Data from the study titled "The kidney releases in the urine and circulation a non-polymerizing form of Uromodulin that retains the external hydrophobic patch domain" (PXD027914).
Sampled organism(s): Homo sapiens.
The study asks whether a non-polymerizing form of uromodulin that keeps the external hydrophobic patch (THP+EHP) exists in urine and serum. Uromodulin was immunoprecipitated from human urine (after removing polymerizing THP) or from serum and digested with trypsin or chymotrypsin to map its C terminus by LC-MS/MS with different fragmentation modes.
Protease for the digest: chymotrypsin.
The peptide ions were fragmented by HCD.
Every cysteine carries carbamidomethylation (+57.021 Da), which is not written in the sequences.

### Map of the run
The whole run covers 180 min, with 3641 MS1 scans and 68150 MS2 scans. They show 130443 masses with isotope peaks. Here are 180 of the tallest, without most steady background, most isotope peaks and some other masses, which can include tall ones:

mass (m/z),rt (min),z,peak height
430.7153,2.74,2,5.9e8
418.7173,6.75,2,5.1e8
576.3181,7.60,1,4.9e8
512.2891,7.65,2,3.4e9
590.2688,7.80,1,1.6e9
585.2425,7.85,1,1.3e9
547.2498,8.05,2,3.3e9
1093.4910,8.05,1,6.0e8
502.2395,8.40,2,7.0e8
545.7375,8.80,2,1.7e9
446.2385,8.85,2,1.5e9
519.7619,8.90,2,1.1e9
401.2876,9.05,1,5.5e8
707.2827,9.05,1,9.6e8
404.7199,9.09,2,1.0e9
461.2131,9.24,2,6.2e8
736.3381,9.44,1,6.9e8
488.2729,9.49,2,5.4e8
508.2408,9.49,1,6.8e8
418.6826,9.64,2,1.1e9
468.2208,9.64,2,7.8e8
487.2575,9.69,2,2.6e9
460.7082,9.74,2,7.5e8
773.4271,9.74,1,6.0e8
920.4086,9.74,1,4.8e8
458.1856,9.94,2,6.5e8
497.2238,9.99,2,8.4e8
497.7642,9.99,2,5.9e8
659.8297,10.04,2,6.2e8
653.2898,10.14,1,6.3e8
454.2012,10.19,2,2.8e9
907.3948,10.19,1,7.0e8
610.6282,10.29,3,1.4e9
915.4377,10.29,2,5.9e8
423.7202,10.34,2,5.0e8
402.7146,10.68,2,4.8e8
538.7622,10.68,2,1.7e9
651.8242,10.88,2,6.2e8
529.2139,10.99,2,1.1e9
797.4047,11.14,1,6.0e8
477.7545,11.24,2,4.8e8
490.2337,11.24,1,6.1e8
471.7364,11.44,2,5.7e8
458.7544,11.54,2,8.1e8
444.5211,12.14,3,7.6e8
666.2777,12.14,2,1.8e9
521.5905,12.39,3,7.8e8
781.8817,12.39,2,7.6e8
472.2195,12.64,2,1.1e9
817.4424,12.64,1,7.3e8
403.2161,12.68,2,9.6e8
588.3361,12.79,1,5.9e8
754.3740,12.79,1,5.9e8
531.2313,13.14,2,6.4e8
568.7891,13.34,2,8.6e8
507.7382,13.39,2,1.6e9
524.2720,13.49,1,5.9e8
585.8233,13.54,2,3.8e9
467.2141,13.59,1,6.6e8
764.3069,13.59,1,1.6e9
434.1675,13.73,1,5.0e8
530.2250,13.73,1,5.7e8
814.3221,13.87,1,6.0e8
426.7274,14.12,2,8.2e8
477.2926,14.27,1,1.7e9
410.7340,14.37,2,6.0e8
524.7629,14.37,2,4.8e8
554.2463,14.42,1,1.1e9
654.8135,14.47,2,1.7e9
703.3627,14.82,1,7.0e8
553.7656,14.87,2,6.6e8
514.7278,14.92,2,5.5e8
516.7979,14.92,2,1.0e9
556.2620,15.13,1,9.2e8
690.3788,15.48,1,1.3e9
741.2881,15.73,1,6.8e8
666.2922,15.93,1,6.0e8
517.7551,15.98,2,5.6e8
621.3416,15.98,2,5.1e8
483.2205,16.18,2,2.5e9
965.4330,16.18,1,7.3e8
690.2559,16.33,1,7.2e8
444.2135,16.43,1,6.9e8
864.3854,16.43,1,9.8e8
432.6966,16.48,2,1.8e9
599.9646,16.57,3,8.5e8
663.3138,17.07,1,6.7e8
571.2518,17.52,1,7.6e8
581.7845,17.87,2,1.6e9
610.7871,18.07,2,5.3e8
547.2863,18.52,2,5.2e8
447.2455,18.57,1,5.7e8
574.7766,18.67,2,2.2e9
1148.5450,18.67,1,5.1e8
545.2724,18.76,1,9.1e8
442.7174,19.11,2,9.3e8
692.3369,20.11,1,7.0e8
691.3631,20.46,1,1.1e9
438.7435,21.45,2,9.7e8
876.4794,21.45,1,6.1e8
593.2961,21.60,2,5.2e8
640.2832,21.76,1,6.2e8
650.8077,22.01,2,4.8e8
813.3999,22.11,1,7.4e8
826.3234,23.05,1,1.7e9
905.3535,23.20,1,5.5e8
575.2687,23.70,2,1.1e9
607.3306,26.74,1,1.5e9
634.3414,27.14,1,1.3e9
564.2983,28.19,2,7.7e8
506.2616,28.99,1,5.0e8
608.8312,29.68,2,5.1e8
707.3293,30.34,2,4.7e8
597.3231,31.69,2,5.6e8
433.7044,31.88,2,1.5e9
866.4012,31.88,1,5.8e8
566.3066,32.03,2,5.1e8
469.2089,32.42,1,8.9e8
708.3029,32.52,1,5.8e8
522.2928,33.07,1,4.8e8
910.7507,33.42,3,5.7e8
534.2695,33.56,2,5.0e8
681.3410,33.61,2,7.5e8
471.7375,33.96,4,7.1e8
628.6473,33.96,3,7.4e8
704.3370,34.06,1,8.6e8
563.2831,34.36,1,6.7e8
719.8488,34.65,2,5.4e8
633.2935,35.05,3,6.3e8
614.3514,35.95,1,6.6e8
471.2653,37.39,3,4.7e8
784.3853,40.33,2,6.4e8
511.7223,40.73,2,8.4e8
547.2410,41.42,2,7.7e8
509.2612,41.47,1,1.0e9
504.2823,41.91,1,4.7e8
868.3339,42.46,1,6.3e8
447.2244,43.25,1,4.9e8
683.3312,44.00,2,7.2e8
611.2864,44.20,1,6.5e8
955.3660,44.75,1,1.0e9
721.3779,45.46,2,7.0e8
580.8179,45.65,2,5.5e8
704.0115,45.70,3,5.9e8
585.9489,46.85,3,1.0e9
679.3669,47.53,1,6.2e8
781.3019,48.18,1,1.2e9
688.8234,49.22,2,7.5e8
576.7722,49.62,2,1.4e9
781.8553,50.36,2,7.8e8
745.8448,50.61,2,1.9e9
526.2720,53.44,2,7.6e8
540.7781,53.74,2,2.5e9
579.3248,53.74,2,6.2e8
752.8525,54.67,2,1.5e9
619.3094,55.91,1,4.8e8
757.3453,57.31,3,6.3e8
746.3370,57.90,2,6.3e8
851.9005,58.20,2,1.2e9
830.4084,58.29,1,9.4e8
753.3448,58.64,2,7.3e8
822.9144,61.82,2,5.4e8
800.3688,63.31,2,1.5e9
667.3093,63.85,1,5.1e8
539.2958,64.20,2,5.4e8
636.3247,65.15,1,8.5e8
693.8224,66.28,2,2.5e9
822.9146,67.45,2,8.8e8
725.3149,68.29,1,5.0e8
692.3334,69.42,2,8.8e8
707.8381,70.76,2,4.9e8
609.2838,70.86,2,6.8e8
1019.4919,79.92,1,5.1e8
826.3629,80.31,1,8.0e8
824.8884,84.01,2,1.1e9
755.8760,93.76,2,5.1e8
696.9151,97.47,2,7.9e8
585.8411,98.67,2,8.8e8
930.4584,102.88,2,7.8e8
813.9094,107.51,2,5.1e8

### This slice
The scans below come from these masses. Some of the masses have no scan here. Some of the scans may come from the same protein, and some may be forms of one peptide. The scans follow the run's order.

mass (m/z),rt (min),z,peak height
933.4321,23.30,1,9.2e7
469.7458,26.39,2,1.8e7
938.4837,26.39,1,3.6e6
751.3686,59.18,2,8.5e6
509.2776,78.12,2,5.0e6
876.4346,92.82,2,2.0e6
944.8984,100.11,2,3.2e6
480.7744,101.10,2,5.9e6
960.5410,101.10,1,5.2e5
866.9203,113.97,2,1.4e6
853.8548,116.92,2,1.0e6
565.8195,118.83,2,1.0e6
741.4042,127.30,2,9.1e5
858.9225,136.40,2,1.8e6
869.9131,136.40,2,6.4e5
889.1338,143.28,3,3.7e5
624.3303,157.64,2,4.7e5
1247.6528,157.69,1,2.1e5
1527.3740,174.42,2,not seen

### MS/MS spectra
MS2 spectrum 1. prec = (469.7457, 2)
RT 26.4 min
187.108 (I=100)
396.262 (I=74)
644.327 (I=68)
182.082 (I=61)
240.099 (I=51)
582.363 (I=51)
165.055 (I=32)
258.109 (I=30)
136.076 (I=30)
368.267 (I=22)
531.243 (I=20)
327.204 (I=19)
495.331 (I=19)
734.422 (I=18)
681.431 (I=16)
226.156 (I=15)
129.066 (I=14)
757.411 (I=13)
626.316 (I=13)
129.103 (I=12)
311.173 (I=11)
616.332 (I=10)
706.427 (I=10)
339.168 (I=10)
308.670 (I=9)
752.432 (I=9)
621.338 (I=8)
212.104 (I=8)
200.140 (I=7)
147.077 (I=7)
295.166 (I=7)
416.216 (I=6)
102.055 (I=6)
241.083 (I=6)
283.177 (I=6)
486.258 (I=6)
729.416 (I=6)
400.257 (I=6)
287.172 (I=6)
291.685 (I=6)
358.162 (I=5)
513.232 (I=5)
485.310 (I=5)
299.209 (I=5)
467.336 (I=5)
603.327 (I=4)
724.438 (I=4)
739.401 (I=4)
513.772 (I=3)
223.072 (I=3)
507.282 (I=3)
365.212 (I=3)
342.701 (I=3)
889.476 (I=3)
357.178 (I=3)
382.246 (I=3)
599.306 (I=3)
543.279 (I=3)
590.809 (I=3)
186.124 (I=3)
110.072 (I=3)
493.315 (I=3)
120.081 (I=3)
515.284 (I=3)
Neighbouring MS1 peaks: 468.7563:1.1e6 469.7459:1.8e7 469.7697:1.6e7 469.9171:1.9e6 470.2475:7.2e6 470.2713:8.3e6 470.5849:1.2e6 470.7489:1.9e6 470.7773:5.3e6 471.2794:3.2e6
Sequence: TGKEDIIY (high, 99%)
Source protein: Dipeptidyl peptidase 4 (DPP4, P27487)
Ion assignments:
* 644.327 = b6
* 182.082 = y1
* 136.076 = Imm-Y
* 531.243 = b5
* 757.411 = b7
* 626.316 = b6-H2O
* 616.332 = a6
* 295.166 = y2
* 416.216 = b4
* 102.055 = Imm-E
* 486.258 = KEDI internal
* 729.416 = a7
* 287.172 = b3
* 358.162 = EDI internal
* 513.232 = b5-H2O
* 739.401 = b7-H2O

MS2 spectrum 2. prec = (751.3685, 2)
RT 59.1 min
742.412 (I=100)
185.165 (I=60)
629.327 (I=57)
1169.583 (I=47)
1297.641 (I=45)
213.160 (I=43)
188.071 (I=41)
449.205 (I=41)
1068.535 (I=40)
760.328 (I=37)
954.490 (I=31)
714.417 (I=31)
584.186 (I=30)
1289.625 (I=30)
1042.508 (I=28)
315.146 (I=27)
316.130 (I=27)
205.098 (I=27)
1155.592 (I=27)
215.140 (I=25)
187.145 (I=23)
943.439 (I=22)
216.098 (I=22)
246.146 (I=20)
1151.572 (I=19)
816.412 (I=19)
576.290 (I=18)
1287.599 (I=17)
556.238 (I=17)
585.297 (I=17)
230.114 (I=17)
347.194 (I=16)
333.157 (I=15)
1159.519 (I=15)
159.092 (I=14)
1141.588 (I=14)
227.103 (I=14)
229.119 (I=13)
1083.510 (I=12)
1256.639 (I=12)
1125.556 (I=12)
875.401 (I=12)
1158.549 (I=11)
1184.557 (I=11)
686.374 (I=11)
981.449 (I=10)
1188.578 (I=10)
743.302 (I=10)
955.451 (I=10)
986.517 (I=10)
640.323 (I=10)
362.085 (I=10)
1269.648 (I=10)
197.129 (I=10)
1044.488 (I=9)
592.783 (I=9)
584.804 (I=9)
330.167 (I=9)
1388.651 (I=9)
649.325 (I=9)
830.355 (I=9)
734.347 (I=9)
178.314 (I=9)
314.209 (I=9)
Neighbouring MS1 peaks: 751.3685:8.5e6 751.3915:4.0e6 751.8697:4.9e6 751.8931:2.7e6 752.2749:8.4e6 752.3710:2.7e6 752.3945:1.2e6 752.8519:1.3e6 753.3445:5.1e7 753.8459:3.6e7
Sequence: ITEERIPN[Deamidated]NTQW (fairly high, 85%); alternatively ITEERIPNN[Deamidated]TQW (very low, 5%)
Source protein: Dipeptidyl peptidase 4 (DPP4, P27487)
Ion assignments under the best match:
* 742.412 = b6
* 629.327 = b5
* 1169.583 = b10
* 1297.641 = b11
* 1068.535 = b9
* 760.328 = y6
* 954.490 = b8
* 714.417 = a6
* 315.146 = y2-H2O
* 316.130 = y2-NH3
* 205.098 = y1
* 215.140 = b2
* 187.145 = a2
* 216.098 = NT internal
* 1151.572 = b10-H2O
* 576.290 = b10-H2O++
* 1287.599 = y10
* 556.238 = PN[Deamidated]NTQ internal
* 585.297 = b10++
* 230.114 = TQ internal
* 333.157 = y2
* 159.092 = Imm-W
* 1141.588 = a10
* 1158.549 = y9
* 743.302 = y6-NH3
* 640.323 = b11-H2O++
* 1269.648 = a11
* 197.129 = b2-H2O
* 1388.651 = y11
* 649.325 = b11++

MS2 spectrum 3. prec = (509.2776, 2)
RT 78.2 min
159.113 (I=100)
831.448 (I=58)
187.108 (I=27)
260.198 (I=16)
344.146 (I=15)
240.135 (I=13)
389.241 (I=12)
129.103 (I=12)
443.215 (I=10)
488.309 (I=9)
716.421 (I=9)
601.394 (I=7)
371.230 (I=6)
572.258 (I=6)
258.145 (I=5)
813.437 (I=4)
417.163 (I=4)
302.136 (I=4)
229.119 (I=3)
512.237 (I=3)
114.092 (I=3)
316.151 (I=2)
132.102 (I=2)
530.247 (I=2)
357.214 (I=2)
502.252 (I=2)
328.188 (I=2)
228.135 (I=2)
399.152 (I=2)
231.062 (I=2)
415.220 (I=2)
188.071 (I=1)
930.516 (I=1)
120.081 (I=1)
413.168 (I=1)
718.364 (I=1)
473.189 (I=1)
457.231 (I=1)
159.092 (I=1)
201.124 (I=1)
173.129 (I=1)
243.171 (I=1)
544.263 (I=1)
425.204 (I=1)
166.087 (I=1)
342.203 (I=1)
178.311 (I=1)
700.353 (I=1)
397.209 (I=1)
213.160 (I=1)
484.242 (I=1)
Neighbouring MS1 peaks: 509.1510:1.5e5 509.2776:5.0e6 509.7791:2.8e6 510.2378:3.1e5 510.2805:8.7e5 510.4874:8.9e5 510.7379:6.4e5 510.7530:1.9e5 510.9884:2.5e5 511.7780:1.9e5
Sequence: SVDDLVEKL (high, 99%)
Source protein: N-acetylglucosamine-6-sulfatase (GNS, P15586)
Ion assignments:
* 159.113 = a2
* 831.448 = y7
* 187.108 = b2
* 260.198 = y2
* 344.146 = DDL internal
* 240.135 = EK-H2O internal
* 389.241 = y3
* 443.215 = VDDL internal
* 488.309 = y4
* 716.421 = y6
* 601.394 = y5
* 371.230 = y3-H2O
* 258.145 = EK internal
* 813.437 = y7-H2O
* 417.163 = b4
* 302.136 = b3
* 229.119 = DL internal
* 512.237 = b5-H2O
* 114.092 = y1-H2O
* 132.102 = y1
* 530.247 = b5
* 357.214 = VEK internal
* 502.252 = a5
* 328.188 = DLV internal
* 399.152 = b4-H2O
* 231.062 = DD internal
* 930.516 = y8
* 457.231 = DLVE internal
* 201.124 = DL-CO internal
* 243.171 = y2-NH3
* 342.203 = LVE internal
* 213.160 = LV internal

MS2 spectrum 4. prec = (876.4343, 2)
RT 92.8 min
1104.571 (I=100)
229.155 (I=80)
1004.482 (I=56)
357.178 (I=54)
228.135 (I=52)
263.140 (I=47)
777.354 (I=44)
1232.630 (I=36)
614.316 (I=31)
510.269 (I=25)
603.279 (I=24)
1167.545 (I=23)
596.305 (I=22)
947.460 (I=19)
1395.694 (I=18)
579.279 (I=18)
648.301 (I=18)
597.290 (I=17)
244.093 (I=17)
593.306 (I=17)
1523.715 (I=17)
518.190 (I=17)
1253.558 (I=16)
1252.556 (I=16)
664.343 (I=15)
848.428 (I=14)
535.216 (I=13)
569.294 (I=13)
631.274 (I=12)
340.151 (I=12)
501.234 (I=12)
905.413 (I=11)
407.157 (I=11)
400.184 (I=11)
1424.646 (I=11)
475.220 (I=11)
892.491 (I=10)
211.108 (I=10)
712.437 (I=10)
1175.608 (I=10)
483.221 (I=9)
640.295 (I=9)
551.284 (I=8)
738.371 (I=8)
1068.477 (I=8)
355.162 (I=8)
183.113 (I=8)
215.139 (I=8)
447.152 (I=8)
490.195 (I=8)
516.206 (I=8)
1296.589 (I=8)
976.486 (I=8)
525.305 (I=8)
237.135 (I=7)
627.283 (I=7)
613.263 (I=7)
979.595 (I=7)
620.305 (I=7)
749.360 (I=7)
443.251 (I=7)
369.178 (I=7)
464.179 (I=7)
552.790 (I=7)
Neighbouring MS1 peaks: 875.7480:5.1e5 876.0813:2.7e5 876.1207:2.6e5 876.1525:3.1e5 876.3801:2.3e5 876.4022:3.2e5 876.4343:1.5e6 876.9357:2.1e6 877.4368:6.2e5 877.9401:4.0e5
Sequence: LNEYGAPDAGGLEHVPL (high, 99%)
Source protein: N-acetylglucosamine-6-sulfatase (GNS, P15586)
Ion assignments:
* 1104.571 = y11
* 229.155 = y2
* 357.178 = b3
* 228.135 = b2
* 1232.630 = y13
* 1395.694 = y14
* 648.301 = b6
* 244.093 = DAG internal
* 1523.715 = b15
* 631.274 = b6-NH3
* 340.151 = b3-NH3
* 407.157 = NEY internal
* 1424.646 = b14
* 892.491 = y9
* 211.108 = b2-NH3
* 1175.608 = y12
* 355.162 = APDA internal
* 620.305 = a6
* 464.179 = NEYG internal
* 552.790 = y11++

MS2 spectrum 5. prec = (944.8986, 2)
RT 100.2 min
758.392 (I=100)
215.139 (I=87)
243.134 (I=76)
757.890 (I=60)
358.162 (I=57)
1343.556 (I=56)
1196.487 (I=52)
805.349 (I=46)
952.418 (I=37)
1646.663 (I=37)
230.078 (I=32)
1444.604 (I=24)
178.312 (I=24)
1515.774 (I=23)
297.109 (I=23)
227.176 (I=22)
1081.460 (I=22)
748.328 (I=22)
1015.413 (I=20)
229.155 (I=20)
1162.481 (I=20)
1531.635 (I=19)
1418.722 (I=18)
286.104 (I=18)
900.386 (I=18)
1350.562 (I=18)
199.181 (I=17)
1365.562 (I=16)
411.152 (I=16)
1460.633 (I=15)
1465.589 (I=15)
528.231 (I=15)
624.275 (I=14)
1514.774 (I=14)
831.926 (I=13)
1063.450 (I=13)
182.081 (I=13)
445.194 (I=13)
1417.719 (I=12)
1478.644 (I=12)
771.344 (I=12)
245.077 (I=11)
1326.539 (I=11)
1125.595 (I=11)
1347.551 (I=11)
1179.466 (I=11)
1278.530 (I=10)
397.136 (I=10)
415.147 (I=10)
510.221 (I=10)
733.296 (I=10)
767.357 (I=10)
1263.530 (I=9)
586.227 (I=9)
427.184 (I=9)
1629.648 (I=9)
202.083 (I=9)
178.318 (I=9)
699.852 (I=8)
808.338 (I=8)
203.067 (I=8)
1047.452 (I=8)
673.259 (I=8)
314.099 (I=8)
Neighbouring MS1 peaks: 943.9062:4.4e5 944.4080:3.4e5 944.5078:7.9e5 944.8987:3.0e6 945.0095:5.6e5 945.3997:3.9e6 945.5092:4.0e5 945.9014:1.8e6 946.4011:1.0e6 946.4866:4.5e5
Sequence: LEN[Deamidated]STFDEFGHSINDY (high, 99%)
Source protein: Dipeptidyl peptidase 4 (DPP4, P27487)
Ion assignments:
* 215.139 = a2
* 243.134 = b2
* 358.162 = b3
* 1343.556 = y11
* 1196.487 = y10
* 805.349 = y7
* 952.418 = y8
* 1646.663 = y14
* 230.078 = ND internal
* 1444.604 = y12
* 297.109 = y2
* 1081.460 = y9
* 748.328 = y6
* 1531.635 = y13
* 1365.562 = b12
* 411.152 = y3
* 1460.633 = b13-H2O
* 528.231 = b5-H2O
* 1063.450 = y9-H2O
* 182.081 = y1
* 445.194 = b4
* 1478.644 = b13
* 245.077 = EN[Deamidated] internal
* 1326.539 = y11-NH3
* 1347.551 = b12-H2O
* 1179.466 = y10-NH3
* 1278.530 = b11
* 427.184 = b4-H2O
* 1629.648 = y14-NH3
* 202.083 = ND-CO internal
* 808.338 = b7
* 203.067 = N[Deamidated]S internal

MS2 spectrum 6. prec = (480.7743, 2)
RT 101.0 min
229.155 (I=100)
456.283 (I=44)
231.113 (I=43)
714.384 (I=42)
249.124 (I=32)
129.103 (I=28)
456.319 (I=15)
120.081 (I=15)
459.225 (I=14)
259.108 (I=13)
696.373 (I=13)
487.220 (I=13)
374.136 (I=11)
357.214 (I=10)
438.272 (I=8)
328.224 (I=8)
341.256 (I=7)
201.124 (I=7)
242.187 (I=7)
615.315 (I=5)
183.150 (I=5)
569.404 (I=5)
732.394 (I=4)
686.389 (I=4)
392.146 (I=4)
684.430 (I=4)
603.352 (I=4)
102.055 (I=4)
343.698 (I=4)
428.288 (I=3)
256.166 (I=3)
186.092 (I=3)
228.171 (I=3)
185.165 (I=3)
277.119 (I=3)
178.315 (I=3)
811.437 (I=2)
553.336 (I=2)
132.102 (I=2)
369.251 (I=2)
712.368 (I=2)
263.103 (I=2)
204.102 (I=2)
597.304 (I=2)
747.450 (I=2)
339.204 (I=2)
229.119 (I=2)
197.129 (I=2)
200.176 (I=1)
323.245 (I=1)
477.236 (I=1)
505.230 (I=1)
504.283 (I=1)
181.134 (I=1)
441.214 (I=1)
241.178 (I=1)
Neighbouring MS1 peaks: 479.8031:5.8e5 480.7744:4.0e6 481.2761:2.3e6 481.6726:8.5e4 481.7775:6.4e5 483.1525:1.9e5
Sequence: EFDIKVPL (high, 99%)
Source protein: N-acetylglucosamine-6-sulfatase (GNS, P15586)
Ion assignments:
* 229.155 = y2
* 456.283 = DIKV internal
* 714.384 = b6-H2O
* 249.124 = a2
* 456.319 = y4
* 120.081 = Imm-F
* 259.108 = b2-H2O
* 487.220 = b4-H2O
* 374.136 = b3-H2O
* 357.214 = DIK internal
* 328.224 = y3
* 341.256 = IKV internal
* 201.124 = DI-CO internal
* 242.187 = IK internal
* 615.315 = b5-H2O
* 569.404 = y5
* 732.394 = b6
* 392.146 = b3
* 684.430 = y6
* 102.055 = a1
* 228.171 = KV internal
* 277.119 = b2
* 811.437 = b7-H2O
* 132.102 = y1
* 263.103 = FD internal
* 229.119 = DI internal
* 197.129 = VP internal
* 200.176 = KV-CO internal
* 477.236 = a4
* 505.230 = b4
* 504.283 = FDIK internal

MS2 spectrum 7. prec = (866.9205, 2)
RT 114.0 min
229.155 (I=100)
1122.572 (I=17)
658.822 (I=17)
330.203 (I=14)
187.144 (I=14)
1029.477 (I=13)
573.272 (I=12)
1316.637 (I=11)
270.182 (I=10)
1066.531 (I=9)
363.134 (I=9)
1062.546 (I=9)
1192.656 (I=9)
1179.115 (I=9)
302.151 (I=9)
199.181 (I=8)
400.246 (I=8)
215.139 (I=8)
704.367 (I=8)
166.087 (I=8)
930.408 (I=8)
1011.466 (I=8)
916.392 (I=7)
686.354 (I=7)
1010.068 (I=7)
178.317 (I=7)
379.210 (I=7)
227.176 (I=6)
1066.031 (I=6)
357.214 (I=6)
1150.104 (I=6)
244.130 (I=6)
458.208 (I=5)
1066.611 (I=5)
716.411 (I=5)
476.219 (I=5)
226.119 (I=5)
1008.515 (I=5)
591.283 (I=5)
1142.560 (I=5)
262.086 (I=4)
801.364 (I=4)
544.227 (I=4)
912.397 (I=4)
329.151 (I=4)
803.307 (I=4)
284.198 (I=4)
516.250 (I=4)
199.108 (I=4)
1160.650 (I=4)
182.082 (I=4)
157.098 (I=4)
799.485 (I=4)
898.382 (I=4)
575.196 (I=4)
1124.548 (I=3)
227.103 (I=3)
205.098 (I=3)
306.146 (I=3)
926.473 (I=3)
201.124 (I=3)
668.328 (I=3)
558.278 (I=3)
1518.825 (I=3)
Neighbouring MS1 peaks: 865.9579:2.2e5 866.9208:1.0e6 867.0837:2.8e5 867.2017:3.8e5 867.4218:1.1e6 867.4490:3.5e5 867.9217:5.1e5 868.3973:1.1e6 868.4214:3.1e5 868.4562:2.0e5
Sequence: LLTDDQDEVLGGM[Oxidation]TPL (high, 99%)
Source protein: N-acetylglucosamine-6-sulfatase (GNS, P15586)
Ion assignments:
* 229.155 = y2
* 330.203 = y3
* 187.144 = LT-CO internal
* 1029.477 = b9
* 573.272 = y6-H2O
* 270.182 = VLG internal
* 363.134 = GGM[Oxidation]T internal
* 199.181 = a2
* 215.139 = LT internal
* 704.367 = y7
* 930.408 = b8
* 1011.466 = b9-H2O
* 686.354 = y7-H2O
* 227.176 = b2
* 591.283 = y6
* 1142.560 = b10
* 262.086 = GGM[Oxidation] internal
* 801.364 = b7
* 912.397 = b8-H2O
* 516.250 = y5-H2O
* 199.108 = TP internal
* 1124.548 = b10-H2O
* 668.328 = b6-H2O
* 558.278 = b5

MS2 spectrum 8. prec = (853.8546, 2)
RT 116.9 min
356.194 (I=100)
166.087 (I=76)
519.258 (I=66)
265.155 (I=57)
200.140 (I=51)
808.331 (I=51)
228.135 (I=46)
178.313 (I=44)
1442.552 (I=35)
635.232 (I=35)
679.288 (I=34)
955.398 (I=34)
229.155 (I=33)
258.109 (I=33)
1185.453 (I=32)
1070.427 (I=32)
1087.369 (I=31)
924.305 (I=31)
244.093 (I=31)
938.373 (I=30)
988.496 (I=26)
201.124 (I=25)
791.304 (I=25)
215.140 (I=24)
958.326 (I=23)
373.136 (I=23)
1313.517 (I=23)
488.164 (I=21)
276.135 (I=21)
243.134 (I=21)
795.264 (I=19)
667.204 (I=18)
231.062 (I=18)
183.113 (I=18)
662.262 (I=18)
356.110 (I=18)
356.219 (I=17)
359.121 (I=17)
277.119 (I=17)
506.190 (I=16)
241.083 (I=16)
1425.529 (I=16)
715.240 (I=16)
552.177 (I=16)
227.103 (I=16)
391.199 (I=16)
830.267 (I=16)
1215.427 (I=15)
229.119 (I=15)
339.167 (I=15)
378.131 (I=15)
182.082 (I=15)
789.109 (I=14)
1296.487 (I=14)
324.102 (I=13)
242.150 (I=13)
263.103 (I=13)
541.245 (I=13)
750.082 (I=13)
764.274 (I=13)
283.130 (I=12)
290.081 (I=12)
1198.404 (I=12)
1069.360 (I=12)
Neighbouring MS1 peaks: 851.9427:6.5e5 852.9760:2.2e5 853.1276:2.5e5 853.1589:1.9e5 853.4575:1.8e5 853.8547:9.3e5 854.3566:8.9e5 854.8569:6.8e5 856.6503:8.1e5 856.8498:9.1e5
Sequence: NLQYCEFDDQEVF (high, 99%)
Source protein: N-acetylglucosamine-6-sulfatase (GNS, P15586)
Ion assignments:
* 356.194 = b3
* 166.087 = y1
* 519.258 = b4
* 265.155 = y2
* 200.140 = a2
* 808.331 = b6
* 228.135 = b2
* 1442.552 = b11
* 679.288 = b5
* 955.398 = b7
* 258.109 = QE internal
* 1185.453 = b9
* 1070.427 = b8
* 244.093 = DQ internal
* 938.373 = b7-NH3
* 201.124 = EV-CO internal
* 791.304 = b6-NH3
* 373.136 = DQE internal
* 1313.517 = b10
* 488.164 = DDQE internal
* 231.062 = DD internal
* 662.262 = b5-NH3
* 359.121 = DDQ internal
* 277.119 = EF internal
* 506.190 = FDDQ internal
* 1425.529 = b11-NH3
* 552.177 = CEFD internal
* 229.119 = EV internal
* 339.167 = b3-NH3
* 378.131 = FDD internal
* 1296.487 = b10-NH3
* 324.102 = YC internal
* 242.150 = LQ internal
* 263.103 = FD internal
* 290.081 = CE internal

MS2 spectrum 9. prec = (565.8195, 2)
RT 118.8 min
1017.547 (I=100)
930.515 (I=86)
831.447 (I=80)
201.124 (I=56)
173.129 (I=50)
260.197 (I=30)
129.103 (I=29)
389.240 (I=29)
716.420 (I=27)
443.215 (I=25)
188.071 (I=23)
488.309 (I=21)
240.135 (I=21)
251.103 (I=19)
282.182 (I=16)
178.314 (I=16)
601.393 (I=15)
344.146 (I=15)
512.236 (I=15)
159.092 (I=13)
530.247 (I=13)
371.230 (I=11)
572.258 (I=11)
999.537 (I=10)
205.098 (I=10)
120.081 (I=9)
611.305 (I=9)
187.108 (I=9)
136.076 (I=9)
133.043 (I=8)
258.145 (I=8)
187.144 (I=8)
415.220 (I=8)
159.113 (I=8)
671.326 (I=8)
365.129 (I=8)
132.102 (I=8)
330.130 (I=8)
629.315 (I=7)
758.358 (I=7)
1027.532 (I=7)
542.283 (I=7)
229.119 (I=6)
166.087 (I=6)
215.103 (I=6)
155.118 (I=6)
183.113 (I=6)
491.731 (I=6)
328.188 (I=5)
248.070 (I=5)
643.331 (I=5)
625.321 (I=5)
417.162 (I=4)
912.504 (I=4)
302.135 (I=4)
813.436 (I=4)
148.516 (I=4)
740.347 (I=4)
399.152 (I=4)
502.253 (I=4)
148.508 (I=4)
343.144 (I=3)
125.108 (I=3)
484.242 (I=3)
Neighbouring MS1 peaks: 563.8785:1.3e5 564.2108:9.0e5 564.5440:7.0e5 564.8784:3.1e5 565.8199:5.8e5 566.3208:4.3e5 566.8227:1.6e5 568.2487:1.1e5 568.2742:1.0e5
Compared with scan 3, the neutral mass is about 113.08 Da heavier. Shared peaks include scan 3's y1, y2, y3, y4, y5, y6, y7 and y8. Moved by the same mass: scan 3's b3 to 415.220 (b4 here), b4 to 530.247 (b5 here), b5 to 643.331 (b6 here).
Sequence: LSVDDLVEKL (high, 99%)
Source protein: N-acetylglucosamine-6-sulfatase (GNS, P15586)
Ion assignments:
* 1017.547 = y9
* 930.515 = y8
* 831.447 = y7
* 201.124 = b2
* 173.129 = a2
* 260.197 = y2
* 389.240 = y3
* 716.420 = y6
* 443.215 = VDDL internal
* 488.309 = y4
* 240.135 = EK-H2O internal
* 282.182 = b3-H2O
* 601.393 = y5
* 344.146 = DDL internal
* 512.236 = b5-H2O
* 530.247 = b5
* 371.230 = y3-H2O
* 999.537 = b9
* 187.108 = SV internal
* 258.145 = EK internal
* 415.220 = b4
* 159.113 = SV-CO internal
* 132.102 = y1
* 330.130 = VDD internal
* 229.119 = DL internal
* 215.103 = VD internal
* 183.113 = b2-H2O
* 328.188 = DLV internal
* 643.331 = b6
* 625.321 = b6-H2O
* 417.162 = SVDD internal
* 912.504 = y8-H2O
* 302.135 = SVD internal
* 813.436 = y7-H2O
* 502.253 = a5

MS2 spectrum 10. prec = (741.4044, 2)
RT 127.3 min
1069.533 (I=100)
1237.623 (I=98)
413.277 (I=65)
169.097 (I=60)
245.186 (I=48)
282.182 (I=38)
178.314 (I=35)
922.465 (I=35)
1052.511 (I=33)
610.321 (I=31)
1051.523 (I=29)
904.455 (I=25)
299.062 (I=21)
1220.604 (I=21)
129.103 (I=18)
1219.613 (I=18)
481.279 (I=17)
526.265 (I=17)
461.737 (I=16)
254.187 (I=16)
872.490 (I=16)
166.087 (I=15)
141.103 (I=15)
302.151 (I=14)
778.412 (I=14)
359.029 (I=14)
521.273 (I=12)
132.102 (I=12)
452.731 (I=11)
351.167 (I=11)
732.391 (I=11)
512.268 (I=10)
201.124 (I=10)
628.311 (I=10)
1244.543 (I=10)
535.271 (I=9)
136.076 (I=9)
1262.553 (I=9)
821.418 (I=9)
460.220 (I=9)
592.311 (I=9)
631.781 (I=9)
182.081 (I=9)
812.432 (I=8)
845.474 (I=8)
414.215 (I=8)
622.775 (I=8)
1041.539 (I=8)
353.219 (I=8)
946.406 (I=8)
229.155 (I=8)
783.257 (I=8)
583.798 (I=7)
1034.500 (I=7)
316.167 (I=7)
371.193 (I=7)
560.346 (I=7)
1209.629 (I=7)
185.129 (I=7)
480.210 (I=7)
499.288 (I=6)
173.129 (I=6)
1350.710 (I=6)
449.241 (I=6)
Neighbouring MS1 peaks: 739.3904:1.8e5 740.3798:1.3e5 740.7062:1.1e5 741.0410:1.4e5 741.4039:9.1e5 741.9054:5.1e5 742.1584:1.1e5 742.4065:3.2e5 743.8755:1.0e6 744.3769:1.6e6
Sequence: [Gln->pyro-Glu]-QKIQEPNTFPAIL (high, 99%)
Source protein: N-acetylglucosamine-6-sulfatase (GNS, P15586)
Ion assignments:
* 1069.533 = b9
* 1237.623 = b11
* 413.277 = y4
* 169.097 = PA internal
* 245.186 = y2
* 282.182 = PAI internal
* 922.465 = b8
* 1052.511 = b9-NH3
* 610.321 = b5
* 1051.523 = b9-H2O
* 904.455 = b8-H2O
* 1220.604 = b11-NH3
* 1219.613 = b11-H2O
* 481.279 = b4
* 526.265 = b9-H2O++
* 461.737 = b8++
* 872.490 = y8
* 141.103 = PA-CO internal
* 132.102 = y1
* 452.731 = b8-H2O++
* 628.311 = PNTFPA internal
* 535.271 = b9++
* 821.418 = b7
* 460.220 = PNTF internal
* 592.311 = b5-H2O
* 1041.539 = a9
* 353.219 = b3
* 583.798 = b10++
* 316.167 = FPA internal
* 371.193 = IQE internal
* 560.346 = y5
* 1209.629 = a11
* 185.129 = AI internal
* 499.288 = KIQE internal
* 1350.710 = b12

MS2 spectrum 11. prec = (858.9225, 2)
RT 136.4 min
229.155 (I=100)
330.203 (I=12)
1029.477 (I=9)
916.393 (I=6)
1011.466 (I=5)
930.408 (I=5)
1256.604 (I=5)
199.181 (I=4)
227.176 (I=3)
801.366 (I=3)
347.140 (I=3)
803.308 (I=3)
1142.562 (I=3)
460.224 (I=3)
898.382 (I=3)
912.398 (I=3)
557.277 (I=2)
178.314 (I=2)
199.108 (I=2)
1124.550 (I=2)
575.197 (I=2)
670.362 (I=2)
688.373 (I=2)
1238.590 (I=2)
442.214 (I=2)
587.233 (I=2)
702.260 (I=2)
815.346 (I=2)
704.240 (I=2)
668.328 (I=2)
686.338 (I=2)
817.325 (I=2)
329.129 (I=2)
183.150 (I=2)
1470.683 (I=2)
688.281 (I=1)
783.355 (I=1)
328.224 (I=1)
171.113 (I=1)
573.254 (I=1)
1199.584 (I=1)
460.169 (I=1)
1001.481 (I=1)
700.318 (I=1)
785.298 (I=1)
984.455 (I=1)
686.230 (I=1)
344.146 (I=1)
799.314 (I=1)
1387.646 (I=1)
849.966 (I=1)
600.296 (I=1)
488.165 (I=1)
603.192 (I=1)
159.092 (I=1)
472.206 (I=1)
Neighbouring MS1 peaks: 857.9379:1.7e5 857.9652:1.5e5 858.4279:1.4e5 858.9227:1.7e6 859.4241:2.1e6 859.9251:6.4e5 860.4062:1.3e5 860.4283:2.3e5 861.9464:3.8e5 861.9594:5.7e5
Compared with scan 7, this peptide measures about 16.00 Da lighter. Recurring here: that scan's b2, b7, b8, b9, b10, y2 and y3. Moved by the same mass: that scan's y7 to 688.373.
Sequence: LLTDDQDEVLGGMTPL (high, 99%)
Source protein: N-acetylglucosamine-6-sulfatase (GNS, P15586)
Ion assignments:
* 229.155 = y2
* 330.203 = y3
* 1029.477 = b9
* 1011.466 = b9-H2O
* 930.408 = b8
* 1256.604 = b12
* 199.181 = a2
* 227.176 = b2
* 801.366 = b7
* 347.140 = GGMT internal
* 1142.562 = b10
* 912.398 = b8-H2O
* 557.277 = y6-H2O
* 199.108 = TP internal
* 1124.550 = b10-H2O
* 670.362 = y7-H2O
* 688.373 = y7
* 1238.590 = b12-H2O
* 668.328 = b6-H2O
* 686.338 = b6
* 1470.683 = b14-H2O
* 783.355 = b7-H2O
* 328.224 = b3
* 171.113 = LG internal
* 1199.584 = b11
* 460.169 = TDDQ internal
* 1001.481 = a9
* 344.146 = DEV internal
* 1387.646 = b13
* 488.165 = DQDE internal
* 472.206 = QDEV internal

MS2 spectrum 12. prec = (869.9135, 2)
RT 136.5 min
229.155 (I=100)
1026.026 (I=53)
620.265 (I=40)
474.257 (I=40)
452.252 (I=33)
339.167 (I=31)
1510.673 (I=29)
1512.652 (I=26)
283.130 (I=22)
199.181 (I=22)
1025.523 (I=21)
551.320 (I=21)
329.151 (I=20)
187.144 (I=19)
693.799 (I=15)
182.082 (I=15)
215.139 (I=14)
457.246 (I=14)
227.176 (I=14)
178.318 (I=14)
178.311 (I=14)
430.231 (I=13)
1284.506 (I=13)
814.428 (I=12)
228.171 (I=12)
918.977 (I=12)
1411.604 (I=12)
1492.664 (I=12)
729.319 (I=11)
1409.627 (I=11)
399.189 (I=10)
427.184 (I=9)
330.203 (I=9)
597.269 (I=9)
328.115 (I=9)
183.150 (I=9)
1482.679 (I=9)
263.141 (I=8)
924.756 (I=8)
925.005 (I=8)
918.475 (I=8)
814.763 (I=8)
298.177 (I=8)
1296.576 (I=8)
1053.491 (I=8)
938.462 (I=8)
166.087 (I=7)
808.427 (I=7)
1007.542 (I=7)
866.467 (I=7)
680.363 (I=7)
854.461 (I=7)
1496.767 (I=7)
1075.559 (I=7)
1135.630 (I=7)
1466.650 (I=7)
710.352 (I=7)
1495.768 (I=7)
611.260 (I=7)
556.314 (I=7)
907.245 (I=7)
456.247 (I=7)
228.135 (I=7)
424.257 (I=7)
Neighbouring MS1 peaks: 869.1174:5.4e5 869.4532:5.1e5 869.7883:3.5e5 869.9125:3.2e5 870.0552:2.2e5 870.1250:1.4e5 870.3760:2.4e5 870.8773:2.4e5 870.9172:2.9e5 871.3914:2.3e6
Sequence: no confident match

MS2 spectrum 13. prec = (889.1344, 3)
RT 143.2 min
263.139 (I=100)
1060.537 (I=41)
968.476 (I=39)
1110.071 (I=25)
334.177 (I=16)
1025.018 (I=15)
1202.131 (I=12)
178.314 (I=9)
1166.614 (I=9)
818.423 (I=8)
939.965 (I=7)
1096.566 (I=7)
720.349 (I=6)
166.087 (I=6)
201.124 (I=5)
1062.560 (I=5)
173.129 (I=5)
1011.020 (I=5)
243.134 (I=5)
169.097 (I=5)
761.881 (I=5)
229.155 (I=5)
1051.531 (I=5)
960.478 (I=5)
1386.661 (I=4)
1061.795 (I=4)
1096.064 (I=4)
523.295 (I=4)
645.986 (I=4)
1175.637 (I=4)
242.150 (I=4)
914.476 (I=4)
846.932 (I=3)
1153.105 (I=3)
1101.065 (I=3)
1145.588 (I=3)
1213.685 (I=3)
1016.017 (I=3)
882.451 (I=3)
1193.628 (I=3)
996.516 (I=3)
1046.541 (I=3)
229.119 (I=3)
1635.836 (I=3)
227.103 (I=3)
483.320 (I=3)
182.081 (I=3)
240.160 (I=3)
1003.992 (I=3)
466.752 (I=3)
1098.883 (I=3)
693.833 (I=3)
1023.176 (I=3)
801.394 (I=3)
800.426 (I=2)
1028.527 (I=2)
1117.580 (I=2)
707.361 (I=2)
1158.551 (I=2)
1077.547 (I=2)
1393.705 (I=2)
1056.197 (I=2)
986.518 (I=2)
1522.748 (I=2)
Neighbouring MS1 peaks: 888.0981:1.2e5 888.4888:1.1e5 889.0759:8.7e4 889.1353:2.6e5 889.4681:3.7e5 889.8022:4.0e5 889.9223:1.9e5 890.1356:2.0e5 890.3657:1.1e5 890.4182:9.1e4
Sequence: SLKESQELAQHAAEIGADGIAVIAPF (high, 99%)
Source protein: N-acetylneuraminate lyase (NPL, Q9BXD5)
Ion assignments:
* 263.139 = y2
* 1060.537 = b21++
* 968.476 = b19++
* 1110.071 = b22++
* 334.177 = y3
* 1025.018 = b20++
* 1202.131 = b24++
* 1166.614 = b23++
* 818.423 = b15++
* 939.965 = b18++
* 1096.566 = b10-H2O
* 166.087 = y1
* 201.124 = b2
* 173.129 = a2
* 243.134 = EL internal
* 169.097 = AP internal
* 761.881 = b14++
* 1051.531 = b21-H2O++
* 1096.064 = y22-NH3++
* 242.150 = IGA internal
* 846.932 = b16++
* 1101.065 = b22-H2O++
* 1016.017 = b20-H2O++
* 882.451 = b17++
* 1193.628 = b24-NH3++
* 1635.836 = b15
* 1393.705 = b13
* 986.518 = b9
* 1522.748 = b14

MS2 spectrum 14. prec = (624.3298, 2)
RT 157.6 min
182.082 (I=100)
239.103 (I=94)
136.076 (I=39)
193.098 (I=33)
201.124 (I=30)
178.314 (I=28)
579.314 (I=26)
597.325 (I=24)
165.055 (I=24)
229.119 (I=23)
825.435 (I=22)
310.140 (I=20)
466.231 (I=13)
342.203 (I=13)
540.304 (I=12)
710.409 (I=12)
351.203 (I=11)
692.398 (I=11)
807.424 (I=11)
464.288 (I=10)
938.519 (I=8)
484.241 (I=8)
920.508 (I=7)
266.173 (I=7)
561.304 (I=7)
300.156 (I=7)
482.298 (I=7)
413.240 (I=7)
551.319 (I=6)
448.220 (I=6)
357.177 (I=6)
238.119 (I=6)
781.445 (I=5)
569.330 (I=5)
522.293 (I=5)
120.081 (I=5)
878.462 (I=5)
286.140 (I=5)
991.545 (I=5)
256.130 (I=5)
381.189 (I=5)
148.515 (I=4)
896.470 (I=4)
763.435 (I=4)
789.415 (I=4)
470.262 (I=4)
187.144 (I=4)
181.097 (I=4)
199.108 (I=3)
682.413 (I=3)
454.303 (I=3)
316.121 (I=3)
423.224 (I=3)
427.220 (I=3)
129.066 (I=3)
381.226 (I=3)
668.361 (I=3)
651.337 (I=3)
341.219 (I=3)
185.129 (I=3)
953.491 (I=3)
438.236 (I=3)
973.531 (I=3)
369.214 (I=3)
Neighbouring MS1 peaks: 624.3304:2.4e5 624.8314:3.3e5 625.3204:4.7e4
Sequence: DLGPTILDIAGY (fairly high, 90%)
Ion assignments:
* 182.082 = y1
* 239.103 = y2
* 136.076 = Imm-Y
* 201.124 = a2
* 579.314 = b6-H2O
* 597.325 = b6
* 229.119 = b2
* 825.435 = b8
* 310.140 = y3
* 466.231 = b5-H2O
* 342.203 = ILD internal
* 540.304 = PTILD internal
* 710.409 = b7
* 692.398 = b7-H2O
* 807.424 = b8-H2O
* 938.519 = b9
* 484.241 = b5
* 920.508 = b9-H2O
* 300.156 = DIA internal
* 413.240 = LDIA internal
* 357.177 = DIAG internal
* 238.119 = GPT-H2O internal
* 569.330 = a6
* 286.140 = b3
* 991.545 = b10-H2O
* 256.130 = GPT internal
* 181.097 = PT-H2O internal
* 199.108 = PT internal
* 682.413 = a7
* 423.224 = y4
* 129.066 = AG internal
* 651.337 = y6
* 185.129 = IA internal
* 369.214 = LGPT internal

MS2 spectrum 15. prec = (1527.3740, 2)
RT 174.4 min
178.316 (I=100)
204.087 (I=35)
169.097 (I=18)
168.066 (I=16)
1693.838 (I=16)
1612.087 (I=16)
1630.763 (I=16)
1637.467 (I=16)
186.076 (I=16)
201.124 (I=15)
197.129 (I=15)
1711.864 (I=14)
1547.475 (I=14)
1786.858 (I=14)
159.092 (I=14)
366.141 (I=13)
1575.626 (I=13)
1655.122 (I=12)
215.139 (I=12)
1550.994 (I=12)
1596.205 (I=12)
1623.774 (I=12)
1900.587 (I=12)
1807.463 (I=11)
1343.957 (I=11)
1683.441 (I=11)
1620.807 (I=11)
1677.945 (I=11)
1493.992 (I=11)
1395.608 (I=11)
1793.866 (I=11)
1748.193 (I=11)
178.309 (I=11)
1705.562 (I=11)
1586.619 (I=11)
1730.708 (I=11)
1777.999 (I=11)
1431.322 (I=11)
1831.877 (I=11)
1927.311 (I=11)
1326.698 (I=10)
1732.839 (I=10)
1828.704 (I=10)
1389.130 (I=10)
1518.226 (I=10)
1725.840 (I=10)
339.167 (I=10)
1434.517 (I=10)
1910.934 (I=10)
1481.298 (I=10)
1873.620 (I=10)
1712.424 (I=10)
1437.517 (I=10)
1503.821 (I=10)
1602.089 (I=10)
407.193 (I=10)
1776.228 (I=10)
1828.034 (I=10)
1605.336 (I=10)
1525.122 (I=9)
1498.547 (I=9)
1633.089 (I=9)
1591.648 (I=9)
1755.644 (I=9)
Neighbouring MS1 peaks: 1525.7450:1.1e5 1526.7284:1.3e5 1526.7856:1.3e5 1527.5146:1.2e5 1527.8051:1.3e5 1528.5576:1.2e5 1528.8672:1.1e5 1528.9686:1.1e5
Sequence: no peptide assigned

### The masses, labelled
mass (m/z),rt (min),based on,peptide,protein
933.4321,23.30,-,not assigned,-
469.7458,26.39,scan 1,TGKEDIIY,DPP4
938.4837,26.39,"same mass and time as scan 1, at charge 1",TGKEDIIY,DPP4
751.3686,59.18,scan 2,ITEERIPN[Deamidated]NTQW (site uncertain),DPP4
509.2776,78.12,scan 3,SVDDLVEKL,GNS
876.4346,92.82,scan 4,LNEYGAPDAGGLEHVPL,GNS
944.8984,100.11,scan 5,LEN[Deamidated]STFDEFGHSINDY,DPP4
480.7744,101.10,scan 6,EFDIKVPL,GNS
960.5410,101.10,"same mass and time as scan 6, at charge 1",EFDIKVPL,GNS
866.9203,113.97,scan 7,LLTDDQDEVLGGM[Oxidation]TPL,GNS
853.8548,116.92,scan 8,NLQYCEFDDQEVF,GNS
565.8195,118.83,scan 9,LSVDDLVEKL,GNS
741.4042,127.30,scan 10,[Gln->pyro-Glu]-QKIQEPNTFPAIL,GNS
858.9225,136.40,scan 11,LLTDDQDEVLGGMTPL,GNS
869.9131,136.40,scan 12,not assigned,-
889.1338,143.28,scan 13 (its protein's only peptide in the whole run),SLKESQELAQHAAEIGADGIAVIAPF,NPL (rests on one peptide)
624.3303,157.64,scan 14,DLGPTILDIAGY,-
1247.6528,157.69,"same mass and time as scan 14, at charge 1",DLGPTILDIAGY,-
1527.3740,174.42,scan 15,not assigned,-

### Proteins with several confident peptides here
- Scans 1, 2 and 5: 3 peptides of Dipeptidyl peptidase 4 (DPP4, P27487). These scans cover residues 90-105, 143-154 and 188-195 of its 766 residues.
- Scans 3, 4, 6, 7, 8, 9, 10 and 11: 7 peptides of N-acetylglucosamine-6-sulfatase (GNS, P15586). These scans cover residues 52-67, 124-136, 151-167, 297-306, 345-352 and 463-475 of its 552 residues.